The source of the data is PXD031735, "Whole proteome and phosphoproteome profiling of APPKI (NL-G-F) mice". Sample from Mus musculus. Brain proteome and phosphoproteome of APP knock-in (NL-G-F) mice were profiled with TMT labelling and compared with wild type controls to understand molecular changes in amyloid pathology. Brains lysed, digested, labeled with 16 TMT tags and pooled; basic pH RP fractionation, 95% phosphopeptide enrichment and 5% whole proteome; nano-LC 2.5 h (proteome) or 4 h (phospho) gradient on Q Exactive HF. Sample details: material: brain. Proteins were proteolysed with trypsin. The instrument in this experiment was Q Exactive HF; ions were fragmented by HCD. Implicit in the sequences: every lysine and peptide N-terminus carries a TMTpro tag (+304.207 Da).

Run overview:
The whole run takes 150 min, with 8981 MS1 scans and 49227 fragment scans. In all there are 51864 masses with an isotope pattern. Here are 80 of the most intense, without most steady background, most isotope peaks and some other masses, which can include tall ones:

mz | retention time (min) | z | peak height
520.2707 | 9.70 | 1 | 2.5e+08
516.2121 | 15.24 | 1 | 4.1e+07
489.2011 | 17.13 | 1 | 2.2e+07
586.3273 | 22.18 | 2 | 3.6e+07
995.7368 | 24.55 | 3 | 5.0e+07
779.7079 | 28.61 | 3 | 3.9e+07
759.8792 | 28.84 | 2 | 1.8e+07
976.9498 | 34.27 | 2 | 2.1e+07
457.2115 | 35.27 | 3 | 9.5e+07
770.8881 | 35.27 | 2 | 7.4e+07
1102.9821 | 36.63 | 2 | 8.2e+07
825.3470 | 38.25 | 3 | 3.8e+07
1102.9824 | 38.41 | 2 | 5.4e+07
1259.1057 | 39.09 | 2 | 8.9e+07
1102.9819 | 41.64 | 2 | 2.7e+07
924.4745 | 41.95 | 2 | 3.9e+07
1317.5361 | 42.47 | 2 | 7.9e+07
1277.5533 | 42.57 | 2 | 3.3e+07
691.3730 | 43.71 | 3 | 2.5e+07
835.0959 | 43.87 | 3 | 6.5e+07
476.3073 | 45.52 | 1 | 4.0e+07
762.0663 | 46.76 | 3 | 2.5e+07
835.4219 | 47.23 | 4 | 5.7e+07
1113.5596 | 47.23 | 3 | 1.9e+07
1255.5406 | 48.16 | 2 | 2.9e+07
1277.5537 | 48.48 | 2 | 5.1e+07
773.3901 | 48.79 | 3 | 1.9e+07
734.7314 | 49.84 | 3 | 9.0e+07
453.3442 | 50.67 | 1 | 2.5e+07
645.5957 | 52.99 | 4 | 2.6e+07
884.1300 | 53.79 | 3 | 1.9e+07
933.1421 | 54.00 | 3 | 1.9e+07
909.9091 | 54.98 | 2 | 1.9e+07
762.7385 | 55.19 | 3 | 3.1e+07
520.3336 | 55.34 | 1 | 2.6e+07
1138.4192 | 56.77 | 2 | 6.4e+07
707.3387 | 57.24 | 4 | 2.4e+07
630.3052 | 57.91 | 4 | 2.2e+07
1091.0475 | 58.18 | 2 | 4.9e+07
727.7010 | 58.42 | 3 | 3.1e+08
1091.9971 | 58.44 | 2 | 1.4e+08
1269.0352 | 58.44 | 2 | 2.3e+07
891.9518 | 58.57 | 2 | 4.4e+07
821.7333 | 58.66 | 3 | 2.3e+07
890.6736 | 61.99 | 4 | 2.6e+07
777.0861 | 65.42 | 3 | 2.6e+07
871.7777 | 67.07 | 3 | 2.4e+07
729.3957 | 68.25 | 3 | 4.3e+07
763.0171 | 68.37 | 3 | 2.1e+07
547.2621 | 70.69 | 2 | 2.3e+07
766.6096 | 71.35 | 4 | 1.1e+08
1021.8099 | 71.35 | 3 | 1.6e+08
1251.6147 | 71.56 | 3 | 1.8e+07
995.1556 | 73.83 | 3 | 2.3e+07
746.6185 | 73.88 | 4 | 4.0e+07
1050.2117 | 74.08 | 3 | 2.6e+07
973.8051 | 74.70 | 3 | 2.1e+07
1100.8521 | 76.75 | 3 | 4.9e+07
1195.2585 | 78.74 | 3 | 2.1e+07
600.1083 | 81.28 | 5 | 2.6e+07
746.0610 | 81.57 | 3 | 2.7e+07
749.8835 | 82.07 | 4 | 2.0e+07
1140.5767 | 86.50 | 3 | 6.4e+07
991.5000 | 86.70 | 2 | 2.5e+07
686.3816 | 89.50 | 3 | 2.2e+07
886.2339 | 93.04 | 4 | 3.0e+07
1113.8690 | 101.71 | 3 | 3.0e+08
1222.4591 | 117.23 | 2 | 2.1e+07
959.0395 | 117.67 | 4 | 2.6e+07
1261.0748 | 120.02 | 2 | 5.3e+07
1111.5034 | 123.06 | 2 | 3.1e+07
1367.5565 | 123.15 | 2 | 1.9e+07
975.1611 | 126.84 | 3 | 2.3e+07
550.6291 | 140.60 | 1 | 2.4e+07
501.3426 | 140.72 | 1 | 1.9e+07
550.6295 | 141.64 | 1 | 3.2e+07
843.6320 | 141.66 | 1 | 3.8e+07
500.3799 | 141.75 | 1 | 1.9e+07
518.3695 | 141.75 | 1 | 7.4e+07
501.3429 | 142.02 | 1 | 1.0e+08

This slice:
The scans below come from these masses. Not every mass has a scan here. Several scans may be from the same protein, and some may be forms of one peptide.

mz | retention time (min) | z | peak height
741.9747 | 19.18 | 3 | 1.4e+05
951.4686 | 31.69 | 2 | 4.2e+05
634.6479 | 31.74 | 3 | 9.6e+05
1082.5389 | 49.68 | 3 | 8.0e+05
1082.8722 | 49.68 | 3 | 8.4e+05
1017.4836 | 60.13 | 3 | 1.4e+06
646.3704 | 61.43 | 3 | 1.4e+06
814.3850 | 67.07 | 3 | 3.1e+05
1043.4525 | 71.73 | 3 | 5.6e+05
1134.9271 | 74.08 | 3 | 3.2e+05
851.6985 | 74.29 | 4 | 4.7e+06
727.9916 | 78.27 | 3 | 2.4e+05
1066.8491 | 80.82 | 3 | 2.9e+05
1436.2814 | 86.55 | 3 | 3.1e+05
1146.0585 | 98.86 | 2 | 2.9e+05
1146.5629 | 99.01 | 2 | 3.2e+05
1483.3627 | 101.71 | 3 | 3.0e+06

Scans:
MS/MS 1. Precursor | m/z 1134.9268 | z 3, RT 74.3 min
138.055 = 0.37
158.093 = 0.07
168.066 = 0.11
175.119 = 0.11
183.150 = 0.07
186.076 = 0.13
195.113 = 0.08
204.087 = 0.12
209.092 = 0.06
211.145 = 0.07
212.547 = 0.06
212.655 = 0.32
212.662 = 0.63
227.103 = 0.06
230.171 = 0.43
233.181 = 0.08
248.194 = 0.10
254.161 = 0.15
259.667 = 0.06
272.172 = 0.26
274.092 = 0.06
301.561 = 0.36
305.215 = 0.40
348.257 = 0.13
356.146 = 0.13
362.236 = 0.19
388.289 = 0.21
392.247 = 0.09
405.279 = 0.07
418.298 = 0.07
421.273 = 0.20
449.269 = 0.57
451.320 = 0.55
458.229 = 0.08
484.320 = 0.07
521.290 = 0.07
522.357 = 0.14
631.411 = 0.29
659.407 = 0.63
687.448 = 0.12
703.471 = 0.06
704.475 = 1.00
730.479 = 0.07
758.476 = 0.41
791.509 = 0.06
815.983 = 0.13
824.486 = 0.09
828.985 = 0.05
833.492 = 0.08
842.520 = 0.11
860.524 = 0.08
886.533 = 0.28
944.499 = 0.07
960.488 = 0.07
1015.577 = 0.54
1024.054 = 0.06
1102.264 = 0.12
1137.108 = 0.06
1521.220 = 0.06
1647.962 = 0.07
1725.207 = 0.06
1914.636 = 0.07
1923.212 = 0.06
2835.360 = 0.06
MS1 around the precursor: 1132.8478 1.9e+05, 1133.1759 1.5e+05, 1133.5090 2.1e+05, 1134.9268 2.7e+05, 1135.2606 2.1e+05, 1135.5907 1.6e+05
Best candidate: GSPIVQEPEEASEPKEES(+79.97)SPRK (toss-up, 55%); GSPIVQEPEEASEPKEESS(+79.97)PRK (toss-up, 40%)
The peaks do not settle the modification site.
Source protein: Ankyrin-2 (Ank2, Q8C8R3)
What each peak is (first sequence): 451.320: y(1), 704.475: y(3), 791.509: y(4), 362.236: b(1), 449.269: b(2), 659.407: b(4), 758.476: b(5), 886.533: b(6), 1015.577: b(7), 687.448: y(3)-NH3, 860.524: y(5)-H3PO4, 1647.962: y(9)-H3PO4, 824.486: y(9)-H3PO4^2+, 421.273: a(2), 631.411: a(4), 730.479: a(5), 1102.264: precursor-H3PO4^3+, 183.150: internal-PI-CO, 209.092: internal-EP-H2O, 211.145: internal-PI, 227.103: internal-EP, 254.161: internal-PR, 356.146: internal-EPE, 305.215: cleaved tag

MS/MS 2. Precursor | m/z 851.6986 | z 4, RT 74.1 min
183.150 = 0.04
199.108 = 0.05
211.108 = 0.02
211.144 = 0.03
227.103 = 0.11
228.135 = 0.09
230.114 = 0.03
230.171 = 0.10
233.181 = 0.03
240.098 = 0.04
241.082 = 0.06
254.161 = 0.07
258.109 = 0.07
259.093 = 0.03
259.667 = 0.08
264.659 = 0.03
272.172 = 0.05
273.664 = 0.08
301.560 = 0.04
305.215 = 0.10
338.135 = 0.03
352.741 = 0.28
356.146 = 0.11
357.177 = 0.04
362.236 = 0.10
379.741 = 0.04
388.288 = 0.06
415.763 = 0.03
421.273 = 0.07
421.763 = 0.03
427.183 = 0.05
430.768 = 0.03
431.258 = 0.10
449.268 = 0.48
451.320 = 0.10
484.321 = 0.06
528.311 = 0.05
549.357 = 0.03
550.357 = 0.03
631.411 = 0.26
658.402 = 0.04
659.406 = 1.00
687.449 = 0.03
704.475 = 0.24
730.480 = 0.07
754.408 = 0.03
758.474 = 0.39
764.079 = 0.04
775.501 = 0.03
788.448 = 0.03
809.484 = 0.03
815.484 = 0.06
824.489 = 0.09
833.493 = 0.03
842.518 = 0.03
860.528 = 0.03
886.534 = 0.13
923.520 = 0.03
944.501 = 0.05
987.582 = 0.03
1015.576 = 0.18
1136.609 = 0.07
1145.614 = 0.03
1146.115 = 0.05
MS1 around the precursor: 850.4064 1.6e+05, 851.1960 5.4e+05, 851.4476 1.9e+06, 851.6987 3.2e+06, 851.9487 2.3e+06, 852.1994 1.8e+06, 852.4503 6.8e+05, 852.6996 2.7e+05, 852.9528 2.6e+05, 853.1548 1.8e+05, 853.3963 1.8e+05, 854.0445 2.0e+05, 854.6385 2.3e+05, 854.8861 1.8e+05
Best candidate: GSPIVQEPEEASEPKEESS(+79.97)PRK with an M+1 precursor (very likely, 85%)
Source protein: Ankyrin-2 (Ank2, Q8C8R3)
What each peak is: 451.320: y(1), 704.475: y(3), 352.741: y(3)^2+, 362.236: b(1), 449.268: b(2), 659.406: b(4), 758.474: b(5), 886.534: b(6), 1015.576: b(7), 687.449: y(3)-NH3, 860.528: y(5)-H3PO4, 430.768: y(5)-H3PO4^2+, 824.489: y(9)-H3PO4^2+, 1145.614: y(15)-H3PO4^2+, 431.258: b(2)-H2O, 528.311: b(3)-H2O, 421.273: a(2), 631.411: a(4), 730.480: a(5), 987.582: a(7), 183.150: internal-PI-CO, 199.108: internal-EP-CO, 211.144: internal-PI, 227.103: internal-EP, 228.135: internal-VQ, 230.114: internal-QE-CO, 240.098: internal-QE-H2O, 241.082: internal-EE-H2O, 254.161: internal-PR, 258.109: internal-QE, 259.093: internal-EE, 338.135: internal-EPE-H2O, 356.146: internal-EPE, 357.177: internal-VQE, 427.183: internal-PEEA, 788.448: internal-EPKE, 305.215: cleaved tag, 1146.115: y(15)-H3PO4^2+ isotope

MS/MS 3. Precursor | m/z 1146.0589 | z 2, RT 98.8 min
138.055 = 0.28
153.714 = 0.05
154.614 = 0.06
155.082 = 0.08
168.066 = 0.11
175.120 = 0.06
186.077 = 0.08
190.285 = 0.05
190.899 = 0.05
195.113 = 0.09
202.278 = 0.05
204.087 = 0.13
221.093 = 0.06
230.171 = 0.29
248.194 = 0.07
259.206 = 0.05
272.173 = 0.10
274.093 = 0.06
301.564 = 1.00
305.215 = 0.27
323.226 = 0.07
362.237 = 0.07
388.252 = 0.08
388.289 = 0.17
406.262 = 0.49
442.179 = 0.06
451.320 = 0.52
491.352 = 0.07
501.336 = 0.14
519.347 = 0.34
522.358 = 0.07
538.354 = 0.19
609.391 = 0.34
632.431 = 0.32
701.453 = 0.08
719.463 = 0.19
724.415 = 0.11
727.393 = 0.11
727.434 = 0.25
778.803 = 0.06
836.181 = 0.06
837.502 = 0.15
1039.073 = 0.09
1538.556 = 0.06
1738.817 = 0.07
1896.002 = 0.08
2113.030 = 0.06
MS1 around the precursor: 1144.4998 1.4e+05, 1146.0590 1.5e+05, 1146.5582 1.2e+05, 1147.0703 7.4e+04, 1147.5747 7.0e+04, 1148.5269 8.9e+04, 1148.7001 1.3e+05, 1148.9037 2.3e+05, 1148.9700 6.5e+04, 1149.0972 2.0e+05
Best candidate: TLLST(+79.97)SGGS(+79.97)ADIDASK (long shot, 35%); TLLST(+79.97)S(+79.97)GGSADIDASK (long shot, 35%); TLLSTS(+79.97)GGS(+79.97)ADIDASK (long shot, 25%)
The peaks do not settle the modification site.
Source protein: Volume-regulated anion channel subunit LRRC8B (Lrrc8b, Q5DU41)
What each peak is (first sequence): 451.320: y(1), 538.354: y(2), 609.391: y(3), 724.415: y(4), 837.502: y(5), 406.262: b(1), 519.347: b(2), 632.431: b(3), 719.463: b(4), 501.336: b(2)-H2O, 701.453: b(4)-H2O, 491.352: a(2), 305.215: cleaved tag

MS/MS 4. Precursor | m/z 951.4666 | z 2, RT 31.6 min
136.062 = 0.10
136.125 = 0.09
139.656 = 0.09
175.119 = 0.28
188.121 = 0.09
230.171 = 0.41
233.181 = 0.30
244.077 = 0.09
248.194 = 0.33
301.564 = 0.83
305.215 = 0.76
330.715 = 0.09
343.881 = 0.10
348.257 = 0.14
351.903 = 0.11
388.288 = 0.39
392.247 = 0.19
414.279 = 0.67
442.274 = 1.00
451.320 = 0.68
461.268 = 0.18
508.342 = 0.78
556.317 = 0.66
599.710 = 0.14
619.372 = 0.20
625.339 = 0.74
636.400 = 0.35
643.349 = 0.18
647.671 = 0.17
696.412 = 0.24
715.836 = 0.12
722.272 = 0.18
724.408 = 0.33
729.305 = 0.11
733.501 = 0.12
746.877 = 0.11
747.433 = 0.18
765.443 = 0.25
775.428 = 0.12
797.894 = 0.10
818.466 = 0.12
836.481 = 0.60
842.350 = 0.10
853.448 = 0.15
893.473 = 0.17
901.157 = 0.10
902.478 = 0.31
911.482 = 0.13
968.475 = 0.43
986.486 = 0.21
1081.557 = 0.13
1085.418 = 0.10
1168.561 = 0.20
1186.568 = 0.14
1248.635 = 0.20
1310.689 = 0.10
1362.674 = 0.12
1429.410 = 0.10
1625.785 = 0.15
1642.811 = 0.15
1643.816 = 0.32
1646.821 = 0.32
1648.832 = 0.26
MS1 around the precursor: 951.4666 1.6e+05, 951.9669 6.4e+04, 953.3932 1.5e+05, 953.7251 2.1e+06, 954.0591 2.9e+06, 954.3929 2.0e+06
Best candidate: HNS(+79.97)VEDAEQGK (near certain, 99%)
Source protein: BTB/POZ domain-containing protein KCTD4 (Kctd4, Q9D7X1)
What each peak is: 451.320: y(1), 508.342: y(2), 636.400: y(3), 765.443: y(4), 836.481: y(5), 442.274: b(1), 556.317: b(2), 619.372: y(3)-NH3, 747.433: y(4)-H2O, 818.466: y(5)-H2O, 1248.635: y(9)-H3PO4, 1362.674: y(10)-H3PO4, 625.339: b(3)-H3PO4, 724.408: b(4)-H3PO4, 853.448: b(5)-H3PO4, 968.475: b(6)-H3PO4, 1168.561: b(8)-H3PO4, 414.279: a(1), 902.478: precursor-H3PO4^2+, 305.215: cleaved tag

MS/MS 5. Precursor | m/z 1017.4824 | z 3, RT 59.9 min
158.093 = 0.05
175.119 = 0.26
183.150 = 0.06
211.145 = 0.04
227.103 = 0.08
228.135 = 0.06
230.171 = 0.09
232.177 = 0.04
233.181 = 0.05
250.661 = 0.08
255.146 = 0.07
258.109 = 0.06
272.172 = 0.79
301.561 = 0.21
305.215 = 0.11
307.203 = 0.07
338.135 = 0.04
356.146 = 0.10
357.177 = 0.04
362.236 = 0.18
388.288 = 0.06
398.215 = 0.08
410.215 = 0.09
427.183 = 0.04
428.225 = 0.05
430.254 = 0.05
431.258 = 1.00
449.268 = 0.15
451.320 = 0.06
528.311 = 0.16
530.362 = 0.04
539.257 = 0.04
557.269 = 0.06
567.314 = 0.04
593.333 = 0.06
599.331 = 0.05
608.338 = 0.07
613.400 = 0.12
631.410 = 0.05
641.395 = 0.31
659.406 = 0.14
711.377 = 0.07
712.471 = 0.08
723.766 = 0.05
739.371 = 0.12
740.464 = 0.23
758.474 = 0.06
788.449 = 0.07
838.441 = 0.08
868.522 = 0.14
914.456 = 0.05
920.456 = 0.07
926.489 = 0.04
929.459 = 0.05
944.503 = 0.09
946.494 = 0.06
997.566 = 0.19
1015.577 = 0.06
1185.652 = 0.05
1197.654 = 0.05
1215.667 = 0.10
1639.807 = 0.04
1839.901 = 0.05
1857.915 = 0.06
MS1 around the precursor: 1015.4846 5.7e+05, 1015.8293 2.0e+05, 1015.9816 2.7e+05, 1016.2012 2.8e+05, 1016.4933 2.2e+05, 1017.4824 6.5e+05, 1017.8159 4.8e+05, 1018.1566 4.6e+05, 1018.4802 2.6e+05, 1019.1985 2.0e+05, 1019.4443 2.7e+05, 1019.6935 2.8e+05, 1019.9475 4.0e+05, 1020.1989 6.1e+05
Best candidate: GS(+79.97)PIVQEPEEASEPKEESS(+79.97)PR (very likely, 95%); GS(+79.97)PIVQEPEEASEPKEES(+79.97)SPR (long shot, 5%)
The peaks do not settle the modification site.
Source protein: Ankyrin-2 (Ank2, Q8C8R3)
What each peak is (first sequence): 175.119: y(1), 272.172: y(2), 362.236: b(1), 739.371: b(4), 838.441: b(5), 158.093: y(1)-NH3, 255.146: y(2)-NH3, 428.225: y(4)-H3PO4, 557.269: y(5)-H3PO4, 1215.667: y(8)-H3PO4, 608.338: y(8)-H3PO4^2+, 1857.915: y(14)-H3PO4, 929.459: y(14)-H3PO4^2+, 431.258: b(2)-H3PO4, 528.311: b(3)-H3PO4, 641.395: b(4)-H3PO4, 740.464: b(5)-H3PO4, 868.522: b(6)-H3PO4, 997.566: b(7)-H3PO4, 1639.807: b(13)-H3PO4, 711.377: a(4), 183.150: internal-PI-CO, 211.145: internal-PI, 227.103: internal-EP, 228.135: internal-VQ, 258.109: internal-QE, 338.135: internal-EPE-H2O, 356.146: internal-EPE, 357.177: internal-VQE, 427.183: internal-PEEA, 530.362: internal-PK, 567.314: internal-PIVQE, 659.406: internal-EPK, 788.449: internal-EPKE, 305.215: cleaved tag

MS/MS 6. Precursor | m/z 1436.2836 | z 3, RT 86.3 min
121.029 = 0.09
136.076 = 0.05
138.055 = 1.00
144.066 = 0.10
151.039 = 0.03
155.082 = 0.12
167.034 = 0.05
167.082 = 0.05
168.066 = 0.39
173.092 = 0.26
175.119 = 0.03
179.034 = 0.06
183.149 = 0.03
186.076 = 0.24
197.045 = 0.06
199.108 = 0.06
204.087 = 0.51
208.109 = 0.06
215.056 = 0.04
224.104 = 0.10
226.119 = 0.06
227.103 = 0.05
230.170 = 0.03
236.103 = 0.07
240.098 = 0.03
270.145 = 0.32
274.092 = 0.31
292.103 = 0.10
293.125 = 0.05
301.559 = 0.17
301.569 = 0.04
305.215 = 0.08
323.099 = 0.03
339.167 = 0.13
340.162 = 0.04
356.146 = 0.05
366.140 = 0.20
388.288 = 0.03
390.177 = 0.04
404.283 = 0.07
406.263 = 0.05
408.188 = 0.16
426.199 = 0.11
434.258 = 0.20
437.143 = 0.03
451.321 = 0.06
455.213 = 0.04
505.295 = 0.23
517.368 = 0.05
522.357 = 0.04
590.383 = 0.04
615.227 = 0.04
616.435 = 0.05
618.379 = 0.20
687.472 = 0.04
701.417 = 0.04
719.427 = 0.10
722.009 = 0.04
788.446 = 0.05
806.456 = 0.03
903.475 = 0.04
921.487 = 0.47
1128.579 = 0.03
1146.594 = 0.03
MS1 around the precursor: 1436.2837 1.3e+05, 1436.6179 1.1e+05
Best candidate: EALTSDPQNNQEQGSYPEEGSDTPLEDSATDTASS(+79.97)PGP with an M+1 precursor (likely, 70%)
Source protein: Rho guanine nucleotide exchange factor 11 (Arhgef11, Q68FM7), if the peptide is right
What each peak is: 173.092: y(2), 270.145: y(3), 437.143: y(4), 434.258: b(1), 505.295: b(2), 618.379: b(3), 719.427: b(4), 806.456: b(5), 921.487: b(6), 1146.594: b(8), 155.082: y(2)-H2O, 339.167: y(4)-H3PO4, 426.199: y(5)-H3PO4, 701.417: b(4)-H2O, 788.446: b(5)-H2O, 903.475: b(6)-H2O, 1128.579: b(8)-H2O, 406.263: a(1), 590.383: a(3), 340.162: internal-PQN, 356.146: internal-PEE, 455.213: internal-PLED, 615.227: internal-PEEGSD, 136.076: imm(Y), 305.215: cleaved tag

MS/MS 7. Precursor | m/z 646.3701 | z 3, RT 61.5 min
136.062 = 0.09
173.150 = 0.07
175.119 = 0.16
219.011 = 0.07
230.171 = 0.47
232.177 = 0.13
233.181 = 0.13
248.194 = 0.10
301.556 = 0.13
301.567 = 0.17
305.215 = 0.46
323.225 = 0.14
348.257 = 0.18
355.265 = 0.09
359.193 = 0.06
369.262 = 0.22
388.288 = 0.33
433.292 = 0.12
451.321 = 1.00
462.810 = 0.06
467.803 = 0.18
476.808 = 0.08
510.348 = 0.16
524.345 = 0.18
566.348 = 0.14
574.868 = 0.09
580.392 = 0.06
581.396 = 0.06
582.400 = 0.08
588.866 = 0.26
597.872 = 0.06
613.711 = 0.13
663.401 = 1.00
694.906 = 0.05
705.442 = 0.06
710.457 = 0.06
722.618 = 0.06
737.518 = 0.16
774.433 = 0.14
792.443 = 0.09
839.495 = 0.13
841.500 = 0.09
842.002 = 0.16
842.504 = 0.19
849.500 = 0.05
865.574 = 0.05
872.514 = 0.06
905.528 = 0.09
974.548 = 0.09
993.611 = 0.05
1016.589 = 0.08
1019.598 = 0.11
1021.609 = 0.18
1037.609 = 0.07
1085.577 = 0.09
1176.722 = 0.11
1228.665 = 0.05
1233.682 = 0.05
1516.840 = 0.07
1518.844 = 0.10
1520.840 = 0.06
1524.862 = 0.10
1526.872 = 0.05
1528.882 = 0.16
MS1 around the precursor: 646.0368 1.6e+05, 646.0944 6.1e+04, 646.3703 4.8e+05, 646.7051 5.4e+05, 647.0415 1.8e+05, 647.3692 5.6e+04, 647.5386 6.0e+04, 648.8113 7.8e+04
Best candidate: KQS(+79.97)LEPDK (near certain, 99%)
Source protein: Microtubule-associated protein 9 (Map9, Q3TRR0)
What each peak is: 451.321: y(1), 566.348: y(2), 663.401: y(3), 792.443: y(4), 905.528: y(5), 737.518: b(1), 369.262: b(1)^2+, 865.574: b(2), 433.292: b(2)^2+, 774.433: y(4)-H2O, 974.548: y(6)-H3PO4, 467.803: b(3)-H3PO4^2+, 524.345: b(4)-H3PO4^2+, 1176.722: b(5)-H3PO4, 588.866: b(5)-H3PO4^2+, 694.906: b(7)-H3PO4^2+, 613.711: precursor-H3PO4^3+, 305.215: cleaved tag

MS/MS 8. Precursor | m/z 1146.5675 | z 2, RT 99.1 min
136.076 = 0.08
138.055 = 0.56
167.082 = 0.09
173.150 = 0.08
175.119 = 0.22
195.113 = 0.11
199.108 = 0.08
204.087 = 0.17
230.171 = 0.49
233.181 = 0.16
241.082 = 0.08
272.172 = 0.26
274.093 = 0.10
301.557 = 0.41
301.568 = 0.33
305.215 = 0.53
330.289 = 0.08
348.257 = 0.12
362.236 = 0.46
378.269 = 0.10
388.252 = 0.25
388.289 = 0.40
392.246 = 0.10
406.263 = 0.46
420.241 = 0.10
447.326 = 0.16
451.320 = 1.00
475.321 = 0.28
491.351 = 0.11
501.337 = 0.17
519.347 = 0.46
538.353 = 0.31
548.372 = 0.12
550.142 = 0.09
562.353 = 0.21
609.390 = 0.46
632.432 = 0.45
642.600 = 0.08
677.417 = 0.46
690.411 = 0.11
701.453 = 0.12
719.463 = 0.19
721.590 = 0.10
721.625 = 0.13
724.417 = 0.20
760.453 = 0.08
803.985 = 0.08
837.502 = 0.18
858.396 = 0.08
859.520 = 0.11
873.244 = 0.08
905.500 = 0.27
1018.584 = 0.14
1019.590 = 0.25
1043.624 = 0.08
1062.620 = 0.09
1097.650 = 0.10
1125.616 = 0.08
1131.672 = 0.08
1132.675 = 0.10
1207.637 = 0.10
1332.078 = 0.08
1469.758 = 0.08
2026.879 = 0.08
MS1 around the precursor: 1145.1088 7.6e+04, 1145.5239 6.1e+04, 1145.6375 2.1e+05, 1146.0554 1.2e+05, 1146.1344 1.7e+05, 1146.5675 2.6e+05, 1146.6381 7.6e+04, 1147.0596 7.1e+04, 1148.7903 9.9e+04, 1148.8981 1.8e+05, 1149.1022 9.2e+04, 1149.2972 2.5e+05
Best candidate: TLLST(+79.97)S(+79.97)GGSADIDASK with an M+1 precursor (long shot, 35%); TLLST(+79.97)SGGS(+79.97)ADIDASK with an M+1 precursor (long shot, 35%); TLLSTS(+79.97)GGS(+79.97)ADIDASK with an M+1 precursor (long shot, 15%)
The peaks do not settle the modification site.
Source protein: Volume-regulated anion channel subunit LRRC8B (Lrrc8b, Q5DU41)
What each peak is (first sequence): 451.320: y(1), 538.353: y(2), 609.390: y(3), 724.417: y(4), 837.502: y(5), 406.263: b(1), 519.347: b(2), 632.432: b(3), 719.463: b(4), 501.337: b(2)-H2O, 701.453: b(4)-H2O, 378.269: a(1), 491.351: a(2), 305.215: cleaved tag

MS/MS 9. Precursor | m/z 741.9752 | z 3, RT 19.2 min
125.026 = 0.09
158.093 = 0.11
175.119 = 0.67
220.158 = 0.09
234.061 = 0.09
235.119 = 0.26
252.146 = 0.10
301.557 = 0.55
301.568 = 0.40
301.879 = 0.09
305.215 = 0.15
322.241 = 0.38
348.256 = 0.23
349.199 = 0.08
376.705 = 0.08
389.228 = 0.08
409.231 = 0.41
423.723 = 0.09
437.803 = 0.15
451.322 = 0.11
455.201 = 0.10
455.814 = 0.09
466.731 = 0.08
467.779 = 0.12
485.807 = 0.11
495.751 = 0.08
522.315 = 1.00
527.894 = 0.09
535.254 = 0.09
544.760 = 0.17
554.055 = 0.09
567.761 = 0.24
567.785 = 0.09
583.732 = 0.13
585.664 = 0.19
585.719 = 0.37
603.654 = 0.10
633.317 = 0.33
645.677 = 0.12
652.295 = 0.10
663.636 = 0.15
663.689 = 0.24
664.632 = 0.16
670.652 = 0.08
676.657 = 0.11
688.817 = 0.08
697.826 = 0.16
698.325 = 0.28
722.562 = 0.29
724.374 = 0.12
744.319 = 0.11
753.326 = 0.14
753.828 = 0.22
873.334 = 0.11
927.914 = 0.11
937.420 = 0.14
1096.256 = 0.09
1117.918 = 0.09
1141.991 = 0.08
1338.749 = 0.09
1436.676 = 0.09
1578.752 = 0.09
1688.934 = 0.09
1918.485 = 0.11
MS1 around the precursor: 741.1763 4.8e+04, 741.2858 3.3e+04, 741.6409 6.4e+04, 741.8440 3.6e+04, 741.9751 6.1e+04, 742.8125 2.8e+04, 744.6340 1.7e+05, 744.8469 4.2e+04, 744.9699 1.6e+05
Best candidate: GSS(+79.97)DGRGSDS(+79.97)ESDLPHR with an M+1 precursor (long shot, 25%); GS(+79.97)SDGRGSDS(+79.97)ESDLPHR with an M+1 precursor (long shot, 20%)
The peaks do not settle the modification site.
Source protein: LIM and calponin homology domains-containing protein 1 (Limch1, Q3UH68), if the peptide is right
What each peak is (first sequence): 175.119: y(1), 409.231: y(3), 522.315: y(4), 724.374: y(6), 158.093: y(1)-NH3, 697.826: y(13)-H3PO4^2+, 633.317: b(4)-H3PO4, 423.723: b(6)-H3PO4^2+, 495.751: b(8)-H3PO4^2+, 305.215: cleaved tag, 698.325: y(13)-H3PO4^2+ isotope

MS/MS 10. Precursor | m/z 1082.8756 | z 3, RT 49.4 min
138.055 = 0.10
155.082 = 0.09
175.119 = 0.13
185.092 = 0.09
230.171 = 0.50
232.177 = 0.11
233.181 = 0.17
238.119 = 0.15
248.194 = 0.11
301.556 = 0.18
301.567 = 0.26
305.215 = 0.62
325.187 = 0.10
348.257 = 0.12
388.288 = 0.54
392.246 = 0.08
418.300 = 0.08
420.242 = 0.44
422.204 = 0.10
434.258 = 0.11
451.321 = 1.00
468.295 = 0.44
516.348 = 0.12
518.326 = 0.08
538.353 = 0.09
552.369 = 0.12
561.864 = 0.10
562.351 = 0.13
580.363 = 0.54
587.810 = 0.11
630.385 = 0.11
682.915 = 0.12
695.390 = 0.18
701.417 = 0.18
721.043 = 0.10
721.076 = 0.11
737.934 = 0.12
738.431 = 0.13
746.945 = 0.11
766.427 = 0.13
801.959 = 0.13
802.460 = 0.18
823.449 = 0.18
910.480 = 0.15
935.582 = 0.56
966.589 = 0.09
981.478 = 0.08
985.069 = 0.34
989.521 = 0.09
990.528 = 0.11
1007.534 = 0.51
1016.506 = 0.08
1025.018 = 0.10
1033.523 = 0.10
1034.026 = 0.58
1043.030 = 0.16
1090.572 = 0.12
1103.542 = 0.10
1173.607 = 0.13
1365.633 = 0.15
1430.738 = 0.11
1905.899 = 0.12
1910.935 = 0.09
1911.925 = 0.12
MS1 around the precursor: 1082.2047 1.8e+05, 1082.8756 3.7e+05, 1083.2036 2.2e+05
Best candidate: DKT(+79.97)PVQSQQPSATT(+79.97)PSGADEK with an M+2 precursor (very likely, 90%)
Source protein: 26S proteasome non-ATPase regulatory subunit 2 (Psmd2, Q8VDM4)
What each peak is: 451.321: y(1), 580.363: y(2), 695.390: y(3), 766.427: y(4), 823.449: y(5), 910.480: y(6), 1007.534: y(7), 420.242: b(1), 562.351: y(2)-H2O, 989.521: y(7)-H2O, 1090.572: y(8)-H3PO4, 935.582: b(3)-H3PO4, 468.295: b(3)-H3PO4^2+, 630.385: b(6)-H3PO4^2+, 737.934: b(8)-H3PO4^2+, 801.959: b(9)-H3PO4^2+, 392.246: a(1), 325.187: internal-PVQ, 305.215: cleaved tag, 738.431: b(8)-H3PO4^2+ isotope, 802.460: b(9)-H3PO4^2+ isotope, 990.528: y(7)-H2O isotope

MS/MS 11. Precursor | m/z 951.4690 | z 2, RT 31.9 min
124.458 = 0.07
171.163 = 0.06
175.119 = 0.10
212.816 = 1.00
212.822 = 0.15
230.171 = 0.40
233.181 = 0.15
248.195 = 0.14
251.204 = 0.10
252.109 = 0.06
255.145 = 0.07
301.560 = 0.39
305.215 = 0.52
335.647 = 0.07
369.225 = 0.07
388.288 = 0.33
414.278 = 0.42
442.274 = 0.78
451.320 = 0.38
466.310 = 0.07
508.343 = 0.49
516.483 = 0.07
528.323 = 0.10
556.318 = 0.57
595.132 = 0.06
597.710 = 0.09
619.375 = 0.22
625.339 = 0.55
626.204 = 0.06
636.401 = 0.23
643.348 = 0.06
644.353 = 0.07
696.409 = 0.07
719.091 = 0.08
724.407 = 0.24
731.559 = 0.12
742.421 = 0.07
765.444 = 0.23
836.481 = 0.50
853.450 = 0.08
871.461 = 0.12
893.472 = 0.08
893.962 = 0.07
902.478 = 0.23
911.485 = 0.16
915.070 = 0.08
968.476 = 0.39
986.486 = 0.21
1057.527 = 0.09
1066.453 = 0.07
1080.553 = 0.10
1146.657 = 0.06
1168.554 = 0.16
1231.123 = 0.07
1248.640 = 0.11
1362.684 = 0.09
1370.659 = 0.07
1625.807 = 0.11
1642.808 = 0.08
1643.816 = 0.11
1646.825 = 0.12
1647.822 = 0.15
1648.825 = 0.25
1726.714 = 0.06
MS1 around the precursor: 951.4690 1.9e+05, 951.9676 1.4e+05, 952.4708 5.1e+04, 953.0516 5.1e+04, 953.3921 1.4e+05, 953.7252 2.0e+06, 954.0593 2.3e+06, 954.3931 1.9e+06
The same precursor as scan 4 and at about the same time. The peaks in common include scan 4's b(1), b(2), y(1), y(2), y(3), y(4) and y(5).
Best candidate: HNS(+79.97)VEDAEQGK (near certain, 99%)
Source protein: BTB/POZ domain-containing protein KCTD4 (Kctd4, Q9D7X1)
What each peak is: 451.320: y(1), 508.343: y(2), 636.401: y(3), 765.444: y(4), 836.481: y(5), 1080.553: y(7), 442.274: b(1), 556.318: b(2), 1066.453: b(6), 619.375: y(3)-NH3, 1248.640: y(9)-H3PO4, 1362.684: y(10)-H3PO4, 625.339: b(3)-H3PO4, 724.407: b(4)-H3PO4, 853.450: b(5)-H3PO4, 968.476: b(6)-H3PO4, 1168.554: b(8)-H3PO4, 414.278: a(1), 528.323: a(2), 902.478: precursor-H3PO4^2+, 305.215: cleaved tag

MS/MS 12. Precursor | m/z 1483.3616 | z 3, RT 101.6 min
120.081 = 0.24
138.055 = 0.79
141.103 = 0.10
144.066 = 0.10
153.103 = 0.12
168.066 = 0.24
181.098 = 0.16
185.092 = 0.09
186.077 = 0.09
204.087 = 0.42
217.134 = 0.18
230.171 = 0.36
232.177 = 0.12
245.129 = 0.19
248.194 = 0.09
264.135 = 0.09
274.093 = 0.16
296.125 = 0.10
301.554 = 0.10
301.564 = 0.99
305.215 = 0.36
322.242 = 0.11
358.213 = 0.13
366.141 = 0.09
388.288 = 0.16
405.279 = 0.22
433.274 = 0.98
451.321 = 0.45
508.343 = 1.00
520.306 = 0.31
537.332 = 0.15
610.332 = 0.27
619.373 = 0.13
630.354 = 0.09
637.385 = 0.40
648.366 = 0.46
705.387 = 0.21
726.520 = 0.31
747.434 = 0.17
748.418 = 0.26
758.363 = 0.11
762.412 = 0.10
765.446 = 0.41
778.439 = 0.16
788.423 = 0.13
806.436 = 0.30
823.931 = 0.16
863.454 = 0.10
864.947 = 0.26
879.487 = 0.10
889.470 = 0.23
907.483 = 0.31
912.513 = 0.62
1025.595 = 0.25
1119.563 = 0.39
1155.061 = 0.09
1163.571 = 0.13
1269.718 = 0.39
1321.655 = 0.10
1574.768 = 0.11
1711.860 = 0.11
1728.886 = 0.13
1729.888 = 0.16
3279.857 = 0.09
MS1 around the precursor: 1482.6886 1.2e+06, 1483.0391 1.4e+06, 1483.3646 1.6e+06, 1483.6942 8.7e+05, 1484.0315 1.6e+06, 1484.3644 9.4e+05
Best candidate: QSQGTTPDTTPART(+79.97)PTEEGT(+79.97)PTSEQNPFLFQEGK with an M+2 precursor (toss-up, 45%); QSQGTTPDTTPART(+79.97)PTEEGTPTS(+79.97)EQNPFLFQEGK with an M+2 precursor (long shot, 15%); QSQGTTPDTTPART(+79.97)PTEEGTPT(+79.97)SEQNPFLFQEGK with an M+2 precursor (long shot, 10%); QSQGTTPDTTPART(+79.97)PT(+79.97)EEGTPTSEQNPFLFQEGK with an M+2 precursor (long shot, 10%)
The peaks do not settle the modification site.
Source protein: Ankyrin-2 (Ank2, Q8C8R3), if the peptide is right
What each peak is (first sequence): 451.321: y(1), 508.343: y(2), 637.385: y(3), 765.446: y(4), 912.513: y(5), 1025.595: y(6), 1269.718: y(8), 433.274: b(1), 520.306: b(2), 648.366: b(3), 705.387: b(4), 806.436: b(5), 907.483: b(6), 1119.563: b(8), 1321.655: b(10), 619.373: y(3)-H2O, 747.434: y(4)-H2O, 748.418: y(4)-NH3, 630.354: b(3)-H2O, 788.423: b(5)-H2O, 889.470: b(6)-H2O, 1728.886: b(14)-H3PO4, 864.947: b(14)-H3PO4^2+, 405.279: a(1), 778.439: a(5), 879.487: a(6), 217.134: internal-PF-CO, 245.129: internal-PF, 358.213: internal-PFL, 120.081: imm(F), 305.215: cleaved tag, 1729.888: b(14)-H3PO4 isotope

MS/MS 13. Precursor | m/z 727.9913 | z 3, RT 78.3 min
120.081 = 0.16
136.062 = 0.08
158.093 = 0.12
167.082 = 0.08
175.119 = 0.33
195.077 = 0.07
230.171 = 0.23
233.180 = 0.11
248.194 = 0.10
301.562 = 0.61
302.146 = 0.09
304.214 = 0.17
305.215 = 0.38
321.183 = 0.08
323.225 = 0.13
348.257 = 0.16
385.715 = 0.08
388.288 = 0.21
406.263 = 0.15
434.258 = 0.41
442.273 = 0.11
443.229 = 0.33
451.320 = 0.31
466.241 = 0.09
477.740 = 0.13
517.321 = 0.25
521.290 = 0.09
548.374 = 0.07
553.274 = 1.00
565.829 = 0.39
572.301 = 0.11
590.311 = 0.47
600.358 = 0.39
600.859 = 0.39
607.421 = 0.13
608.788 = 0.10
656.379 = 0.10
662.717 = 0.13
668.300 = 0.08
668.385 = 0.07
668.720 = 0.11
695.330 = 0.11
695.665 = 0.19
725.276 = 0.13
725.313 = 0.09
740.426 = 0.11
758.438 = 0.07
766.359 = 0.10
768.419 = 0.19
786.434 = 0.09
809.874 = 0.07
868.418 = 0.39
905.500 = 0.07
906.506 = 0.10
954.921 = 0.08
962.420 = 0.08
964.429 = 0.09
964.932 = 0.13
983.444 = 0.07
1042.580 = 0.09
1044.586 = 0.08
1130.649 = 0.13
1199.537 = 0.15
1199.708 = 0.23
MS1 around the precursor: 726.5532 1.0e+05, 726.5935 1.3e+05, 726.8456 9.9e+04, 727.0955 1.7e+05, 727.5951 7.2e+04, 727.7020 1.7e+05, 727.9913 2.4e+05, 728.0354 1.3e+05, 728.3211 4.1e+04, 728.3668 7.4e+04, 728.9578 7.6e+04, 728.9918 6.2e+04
Best candidate: HGRDDS(+79.97)FDSLDSFGSR (near certain, 99%)
Source protein: LIM and calponin homology domains-containing protein 1 (Limch1, Q3UH68)
What each peak is: 175.119: y(1), 466.241: y(4), 553.274: y(5), 668.300: y(6), 868.418: y(8), 983.444: y(9), 442.273: b(1), 385.715: b(4)^2+, 443.229: b(5)^2+, 158.093: y(1)-NH3, 302.146: y(3)-NH3, 477.740: b(6)-H3PO4^2+, 608.788: b(8)-H3PO4^2+, 766.359: b(11)-H3PO4^2+, 809.874: b(12)-H3PO4^2+, 695.330: precursor-H3PO4^3+, 120.081: imm(F), 305.215: cleaved tag, 695.665: precursor-H3PO4^3+ isotope

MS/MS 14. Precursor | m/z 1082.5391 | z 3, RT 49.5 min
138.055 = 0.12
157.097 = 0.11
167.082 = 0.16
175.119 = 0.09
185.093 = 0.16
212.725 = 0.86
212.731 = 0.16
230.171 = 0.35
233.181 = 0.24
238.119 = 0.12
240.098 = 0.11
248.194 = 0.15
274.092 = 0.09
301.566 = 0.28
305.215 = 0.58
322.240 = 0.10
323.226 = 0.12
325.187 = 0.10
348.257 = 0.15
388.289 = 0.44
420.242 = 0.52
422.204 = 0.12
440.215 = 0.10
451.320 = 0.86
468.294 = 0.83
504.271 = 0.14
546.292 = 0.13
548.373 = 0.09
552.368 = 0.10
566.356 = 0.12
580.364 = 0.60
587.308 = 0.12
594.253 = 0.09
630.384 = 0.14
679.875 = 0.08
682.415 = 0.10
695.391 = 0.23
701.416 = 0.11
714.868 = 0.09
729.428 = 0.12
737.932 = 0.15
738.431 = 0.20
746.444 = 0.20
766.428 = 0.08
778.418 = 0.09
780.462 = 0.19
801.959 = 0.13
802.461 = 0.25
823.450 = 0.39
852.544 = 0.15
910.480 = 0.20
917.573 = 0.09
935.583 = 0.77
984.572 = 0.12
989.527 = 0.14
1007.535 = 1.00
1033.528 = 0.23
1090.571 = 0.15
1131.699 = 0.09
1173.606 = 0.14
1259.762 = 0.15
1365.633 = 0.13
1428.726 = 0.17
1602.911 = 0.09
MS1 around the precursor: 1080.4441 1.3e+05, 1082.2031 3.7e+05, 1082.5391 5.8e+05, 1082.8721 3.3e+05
Best candidate: DKT(+79.97)PVQSQQPSATT(+79.97)PSGADEK with an M+1 precursor (very likely, 90%); DKT(+79.97)PVQSQQPS(+79.97)ATTPSGADEK with an M+1 precursor (long shot, 5%)
The peaks do not settle the modification site.
Source protein: 26S proteasome non-ATPase regulatory subunit 2 (Psmd2, Q8VDM4)
What each peak is (first sequence): 451.320: y(1), 580.364: y(2), 695.391: y(3), 766.428: y(4), 823.450: y(5), 910.480: y(6), 1007.535: y(7), 504.271: y(7)^2+, 420.242: b(1), 852.544: b(2), 989.527: y(7)-H2O, 1090.571: y(8)-H3PO4, 935.583: b(3)-H3PO4, 468.294: b(3)-H3PO4^2+, 1131.699: b(5)-H3PO4, 566.356: b(5)-H3PO4^2+, 1259.762: b(6)-H3PO4, 630.384: b(6)-H3PO4^2+, 737.932: b(8)-H3PO4^2+, 1602.911: b(9)-H3PO4, 801.959: b(9)-H3PO4^2+, 157.097: internal-PS-CO, 167.082: internal-PS-H2O, 185.093: internal-PS, 325.187: internal-PVQ, 305.215: cleaved tag, 738.431: b(8)-H3PO4^2+ isotope, 802.461: b(9)-H3PO4^2+ isotope

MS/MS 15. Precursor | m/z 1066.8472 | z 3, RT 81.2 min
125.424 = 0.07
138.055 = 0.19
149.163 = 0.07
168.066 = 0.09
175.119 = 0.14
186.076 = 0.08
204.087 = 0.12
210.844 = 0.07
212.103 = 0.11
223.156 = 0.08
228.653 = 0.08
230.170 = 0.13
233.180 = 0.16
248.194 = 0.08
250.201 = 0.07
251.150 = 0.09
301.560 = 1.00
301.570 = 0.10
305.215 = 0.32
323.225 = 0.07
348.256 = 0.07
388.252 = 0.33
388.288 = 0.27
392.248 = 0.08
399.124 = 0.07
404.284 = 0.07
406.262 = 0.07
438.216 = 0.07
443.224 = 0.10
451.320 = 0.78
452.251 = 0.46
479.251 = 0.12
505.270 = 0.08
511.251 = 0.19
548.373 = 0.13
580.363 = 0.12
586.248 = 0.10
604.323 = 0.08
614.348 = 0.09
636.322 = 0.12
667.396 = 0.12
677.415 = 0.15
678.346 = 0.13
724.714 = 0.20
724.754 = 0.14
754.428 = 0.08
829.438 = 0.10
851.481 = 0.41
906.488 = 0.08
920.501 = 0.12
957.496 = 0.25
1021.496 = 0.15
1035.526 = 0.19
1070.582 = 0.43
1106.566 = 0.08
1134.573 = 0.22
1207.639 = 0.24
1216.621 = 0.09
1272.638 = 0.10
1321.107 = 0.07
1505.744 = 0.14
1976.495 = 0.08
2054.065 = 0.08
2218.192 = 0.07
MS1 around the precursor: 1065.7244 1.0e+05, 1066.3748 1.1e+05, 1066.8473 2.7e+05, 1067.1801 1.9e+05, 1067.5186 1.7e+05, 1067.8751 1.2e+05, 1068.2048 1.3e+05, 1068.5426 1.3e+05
Best candidate: M(+15.99)PETNQLHLPNPSSQADS(+79.97)PSSEK (near certain, 99%)
Source protein: LIM and calponin homology domains-containing protein 1 (Limch1, Q3UH68)
What each peak is: 451.320: y(1), 580.363: y(2), 667.396: y(3), 754.428: y(4), 851.481: y(5), 452.251: b(1), 678.346: b(3), 1021.496: b(6), 1134.573: b(7), 636.322: b(8)^2+, 920.501: y(6)-H3PO4, 1035.526: y(7)-H3PO4, 1106.566: y(8)-H3PO4, 1505.744: y(12)-H3PO4, 614.348: b(3)-CH4SO, 829.438: b(5)-CH4SO, 957.496: b(6)-CH4SO, 1070.582: b(7)-CH4SO, 1207.639: b(8)-CH4SO, 586.248: internal-PSSQAD, 305.215: cleaved tag

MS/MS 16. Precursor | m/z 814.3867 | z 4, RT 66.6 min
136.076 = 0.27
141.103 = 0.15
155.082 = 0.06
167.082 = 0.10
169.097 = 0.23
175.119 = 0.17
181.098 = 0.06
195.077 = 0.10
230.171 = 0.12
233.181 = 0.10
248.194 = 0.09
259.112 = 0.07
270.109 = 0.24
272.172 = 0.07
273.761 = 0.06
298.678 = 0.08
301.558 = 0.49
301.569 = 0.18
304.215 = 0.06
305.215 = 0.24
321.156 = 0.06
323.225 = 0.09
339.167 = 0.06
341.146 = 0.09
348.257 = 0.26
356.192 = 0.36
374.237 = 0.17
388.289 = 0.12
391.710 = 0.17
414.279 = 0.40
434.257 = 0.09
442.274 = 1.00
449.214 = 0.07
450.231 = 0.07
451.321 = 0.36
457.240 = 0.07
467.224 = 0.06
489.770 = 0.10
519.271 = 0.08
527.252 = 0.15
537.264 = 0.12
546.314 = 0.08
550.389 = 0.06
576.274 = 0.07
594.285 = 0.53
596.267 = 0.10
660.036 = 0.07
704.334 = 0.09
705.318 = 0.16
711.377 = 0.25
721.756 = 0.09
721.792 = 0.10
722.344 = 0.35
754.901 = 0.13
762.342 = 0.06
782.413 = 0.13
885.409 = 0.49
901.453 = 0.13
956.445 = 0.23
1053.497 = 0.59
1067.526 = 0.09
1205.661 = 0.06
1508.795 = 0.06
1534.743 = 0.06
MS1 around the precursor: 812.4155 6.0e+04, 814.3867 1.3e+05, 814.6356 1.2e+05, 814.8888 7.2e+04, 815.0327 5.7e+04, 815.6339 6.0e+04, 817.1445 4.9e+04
Best candidate: HPGDAPVLNHPS(+79.97)PPGSQEPAYQGSTSSR (near certain, 98%)
Source protein: Rho guanine nucleotide exchange factor 11 (Arhgef11, Q68FM7)
What each peak is: 175.119: y(1), 450.231: y(4), 537.264: y(5), 594.285: y(6), 722.344: y(7), 885.409: y(8), 956.445: y(9), 1053.497: y(10), 527.252: y(10)^2+, 442.274: b(1), 298.678: b(3)^2+, 711.377: b(4), 356.192: b(4)^2+, 782.413: b(5), 391.710: b(5)^2+, 489.770: b(7)^2+, 546.314: b(8)^2+, 1205.661: b(9), 576.274: y(6)-H2O, 704.334: y(7)-H2O, 705.318: y(7)-NH3, 1508.795: b(12)-H3PO4, 754.901: b(12)-H3PO4^2+, 414.279: a(1), 141.103: internal-AP-CO, 155.082: internal-PG, 169.097: internal-AP, 270.109: internal-PGD, 339.167: internal-PPGS, 341.146: internal-PGDA, 467.224: internal-PPGSQ, 596.267: internal-PPGSQE, 136.076: imm(Y), 305.215: cleaved tag

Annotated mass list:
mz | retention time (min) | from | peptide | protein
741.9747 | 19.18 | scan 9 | GSS(+79.97)DGRGSDS(+79.97)ESDLPHR with an M+1 precursor (only a guess) | Limch1, if the peptide is right
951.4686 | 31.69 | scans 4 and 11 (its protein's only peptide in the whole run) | HNS(+79.97)VEDAEQGK | Kctd4 (rests on one peptide)
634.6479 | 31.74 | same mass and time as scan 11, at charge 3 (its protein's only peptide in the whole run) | HNS(+79.97)VEDAEQGK | Kctd4 (rests on one peptide)
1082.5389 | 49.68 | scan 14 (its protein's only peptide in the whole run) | DKT(+79.97)PVQSQQPSATT(+79.97)PSGADEK with an M+1 precursor (site uncertain) | Psmd2 (rests on one peptide)
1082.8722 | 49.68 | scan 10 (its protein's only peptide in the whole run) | DKT(+79.97)PVQSQQPSATT(+79.97)PSGADEK with an M+2 precursor | Psmd2 (rests on one peptide)
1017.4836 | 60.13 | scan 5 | GS(+79.97)PIVQEPEEASEPKEESS(+79.97)PR (site uncertain) | Ank2
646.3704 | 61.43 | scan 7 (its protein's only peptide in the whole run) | KQS(+79.97)LEPDK | Map9 (rests on one peptide)
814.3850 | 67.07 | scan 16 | HPGDAPVLNHPS(+79.97)PPGSQEPAYQGSTSSR | Arhgef11
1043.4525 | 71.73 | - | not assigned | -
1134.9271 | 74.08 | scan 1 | GSPIVQEPEEASEPKEES(+79.97)SPRK (site uncertain) | Ank2
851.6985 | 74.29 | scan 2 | GSPIVQEPEEASEPKEESS(+79.97)PRK with an M+1 precursor | Ank2
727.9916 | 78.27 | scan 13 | HGRDDS(+79.97)FDSLDSFGSR | Limch1
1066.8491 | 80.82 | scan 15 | M(+15.99)PETNQLHLPNPSSQADS(+79.97)PSSEK | Limch1
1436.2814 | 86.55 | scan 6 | EALTSDPQNNQEQGSYPEEGSDTPLEDSATDTASS(+79.97)PGP with an M+1 precursor (uncertain) | Arhgef11, if the peptide is right
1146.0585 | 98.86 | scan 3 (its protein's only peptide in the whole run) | TLLST(+79.97)SGGS(+79.97)ADIDASK (site uncertain) | Lrrc8b (rests on one peptide)
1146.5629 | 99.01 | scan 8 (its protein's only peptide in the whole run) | TLLST(+79.97)S(+79.97)GGSADIDASK with an M+1 precursor (site uncertain) | Lrrc8b (rests on one peptide)
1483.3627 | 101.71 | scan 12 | QSQGTTPDTTPART(+79.97)PTEEGT(+79.97)PTSEQNPFLFQEGK with an M+2 precursor (only a guess) | Ank2, if the peptide is right

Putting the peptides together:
- Scans 1, 2 and 5: 2 peptides of Ankyrin-2 (Ank2, Q8C8R3). These scans cover residues 3763-3784 of its 3898 residues. Scan 12 may belong here too.
- Scans 13 and 15: 2 peptides of LIM and calponin homology domains-containing protein 1 (Limch1, Q3UH68). These scans cover residues 196-211 and 734-756 of its 1057 residues. Scan 9 may belong here too.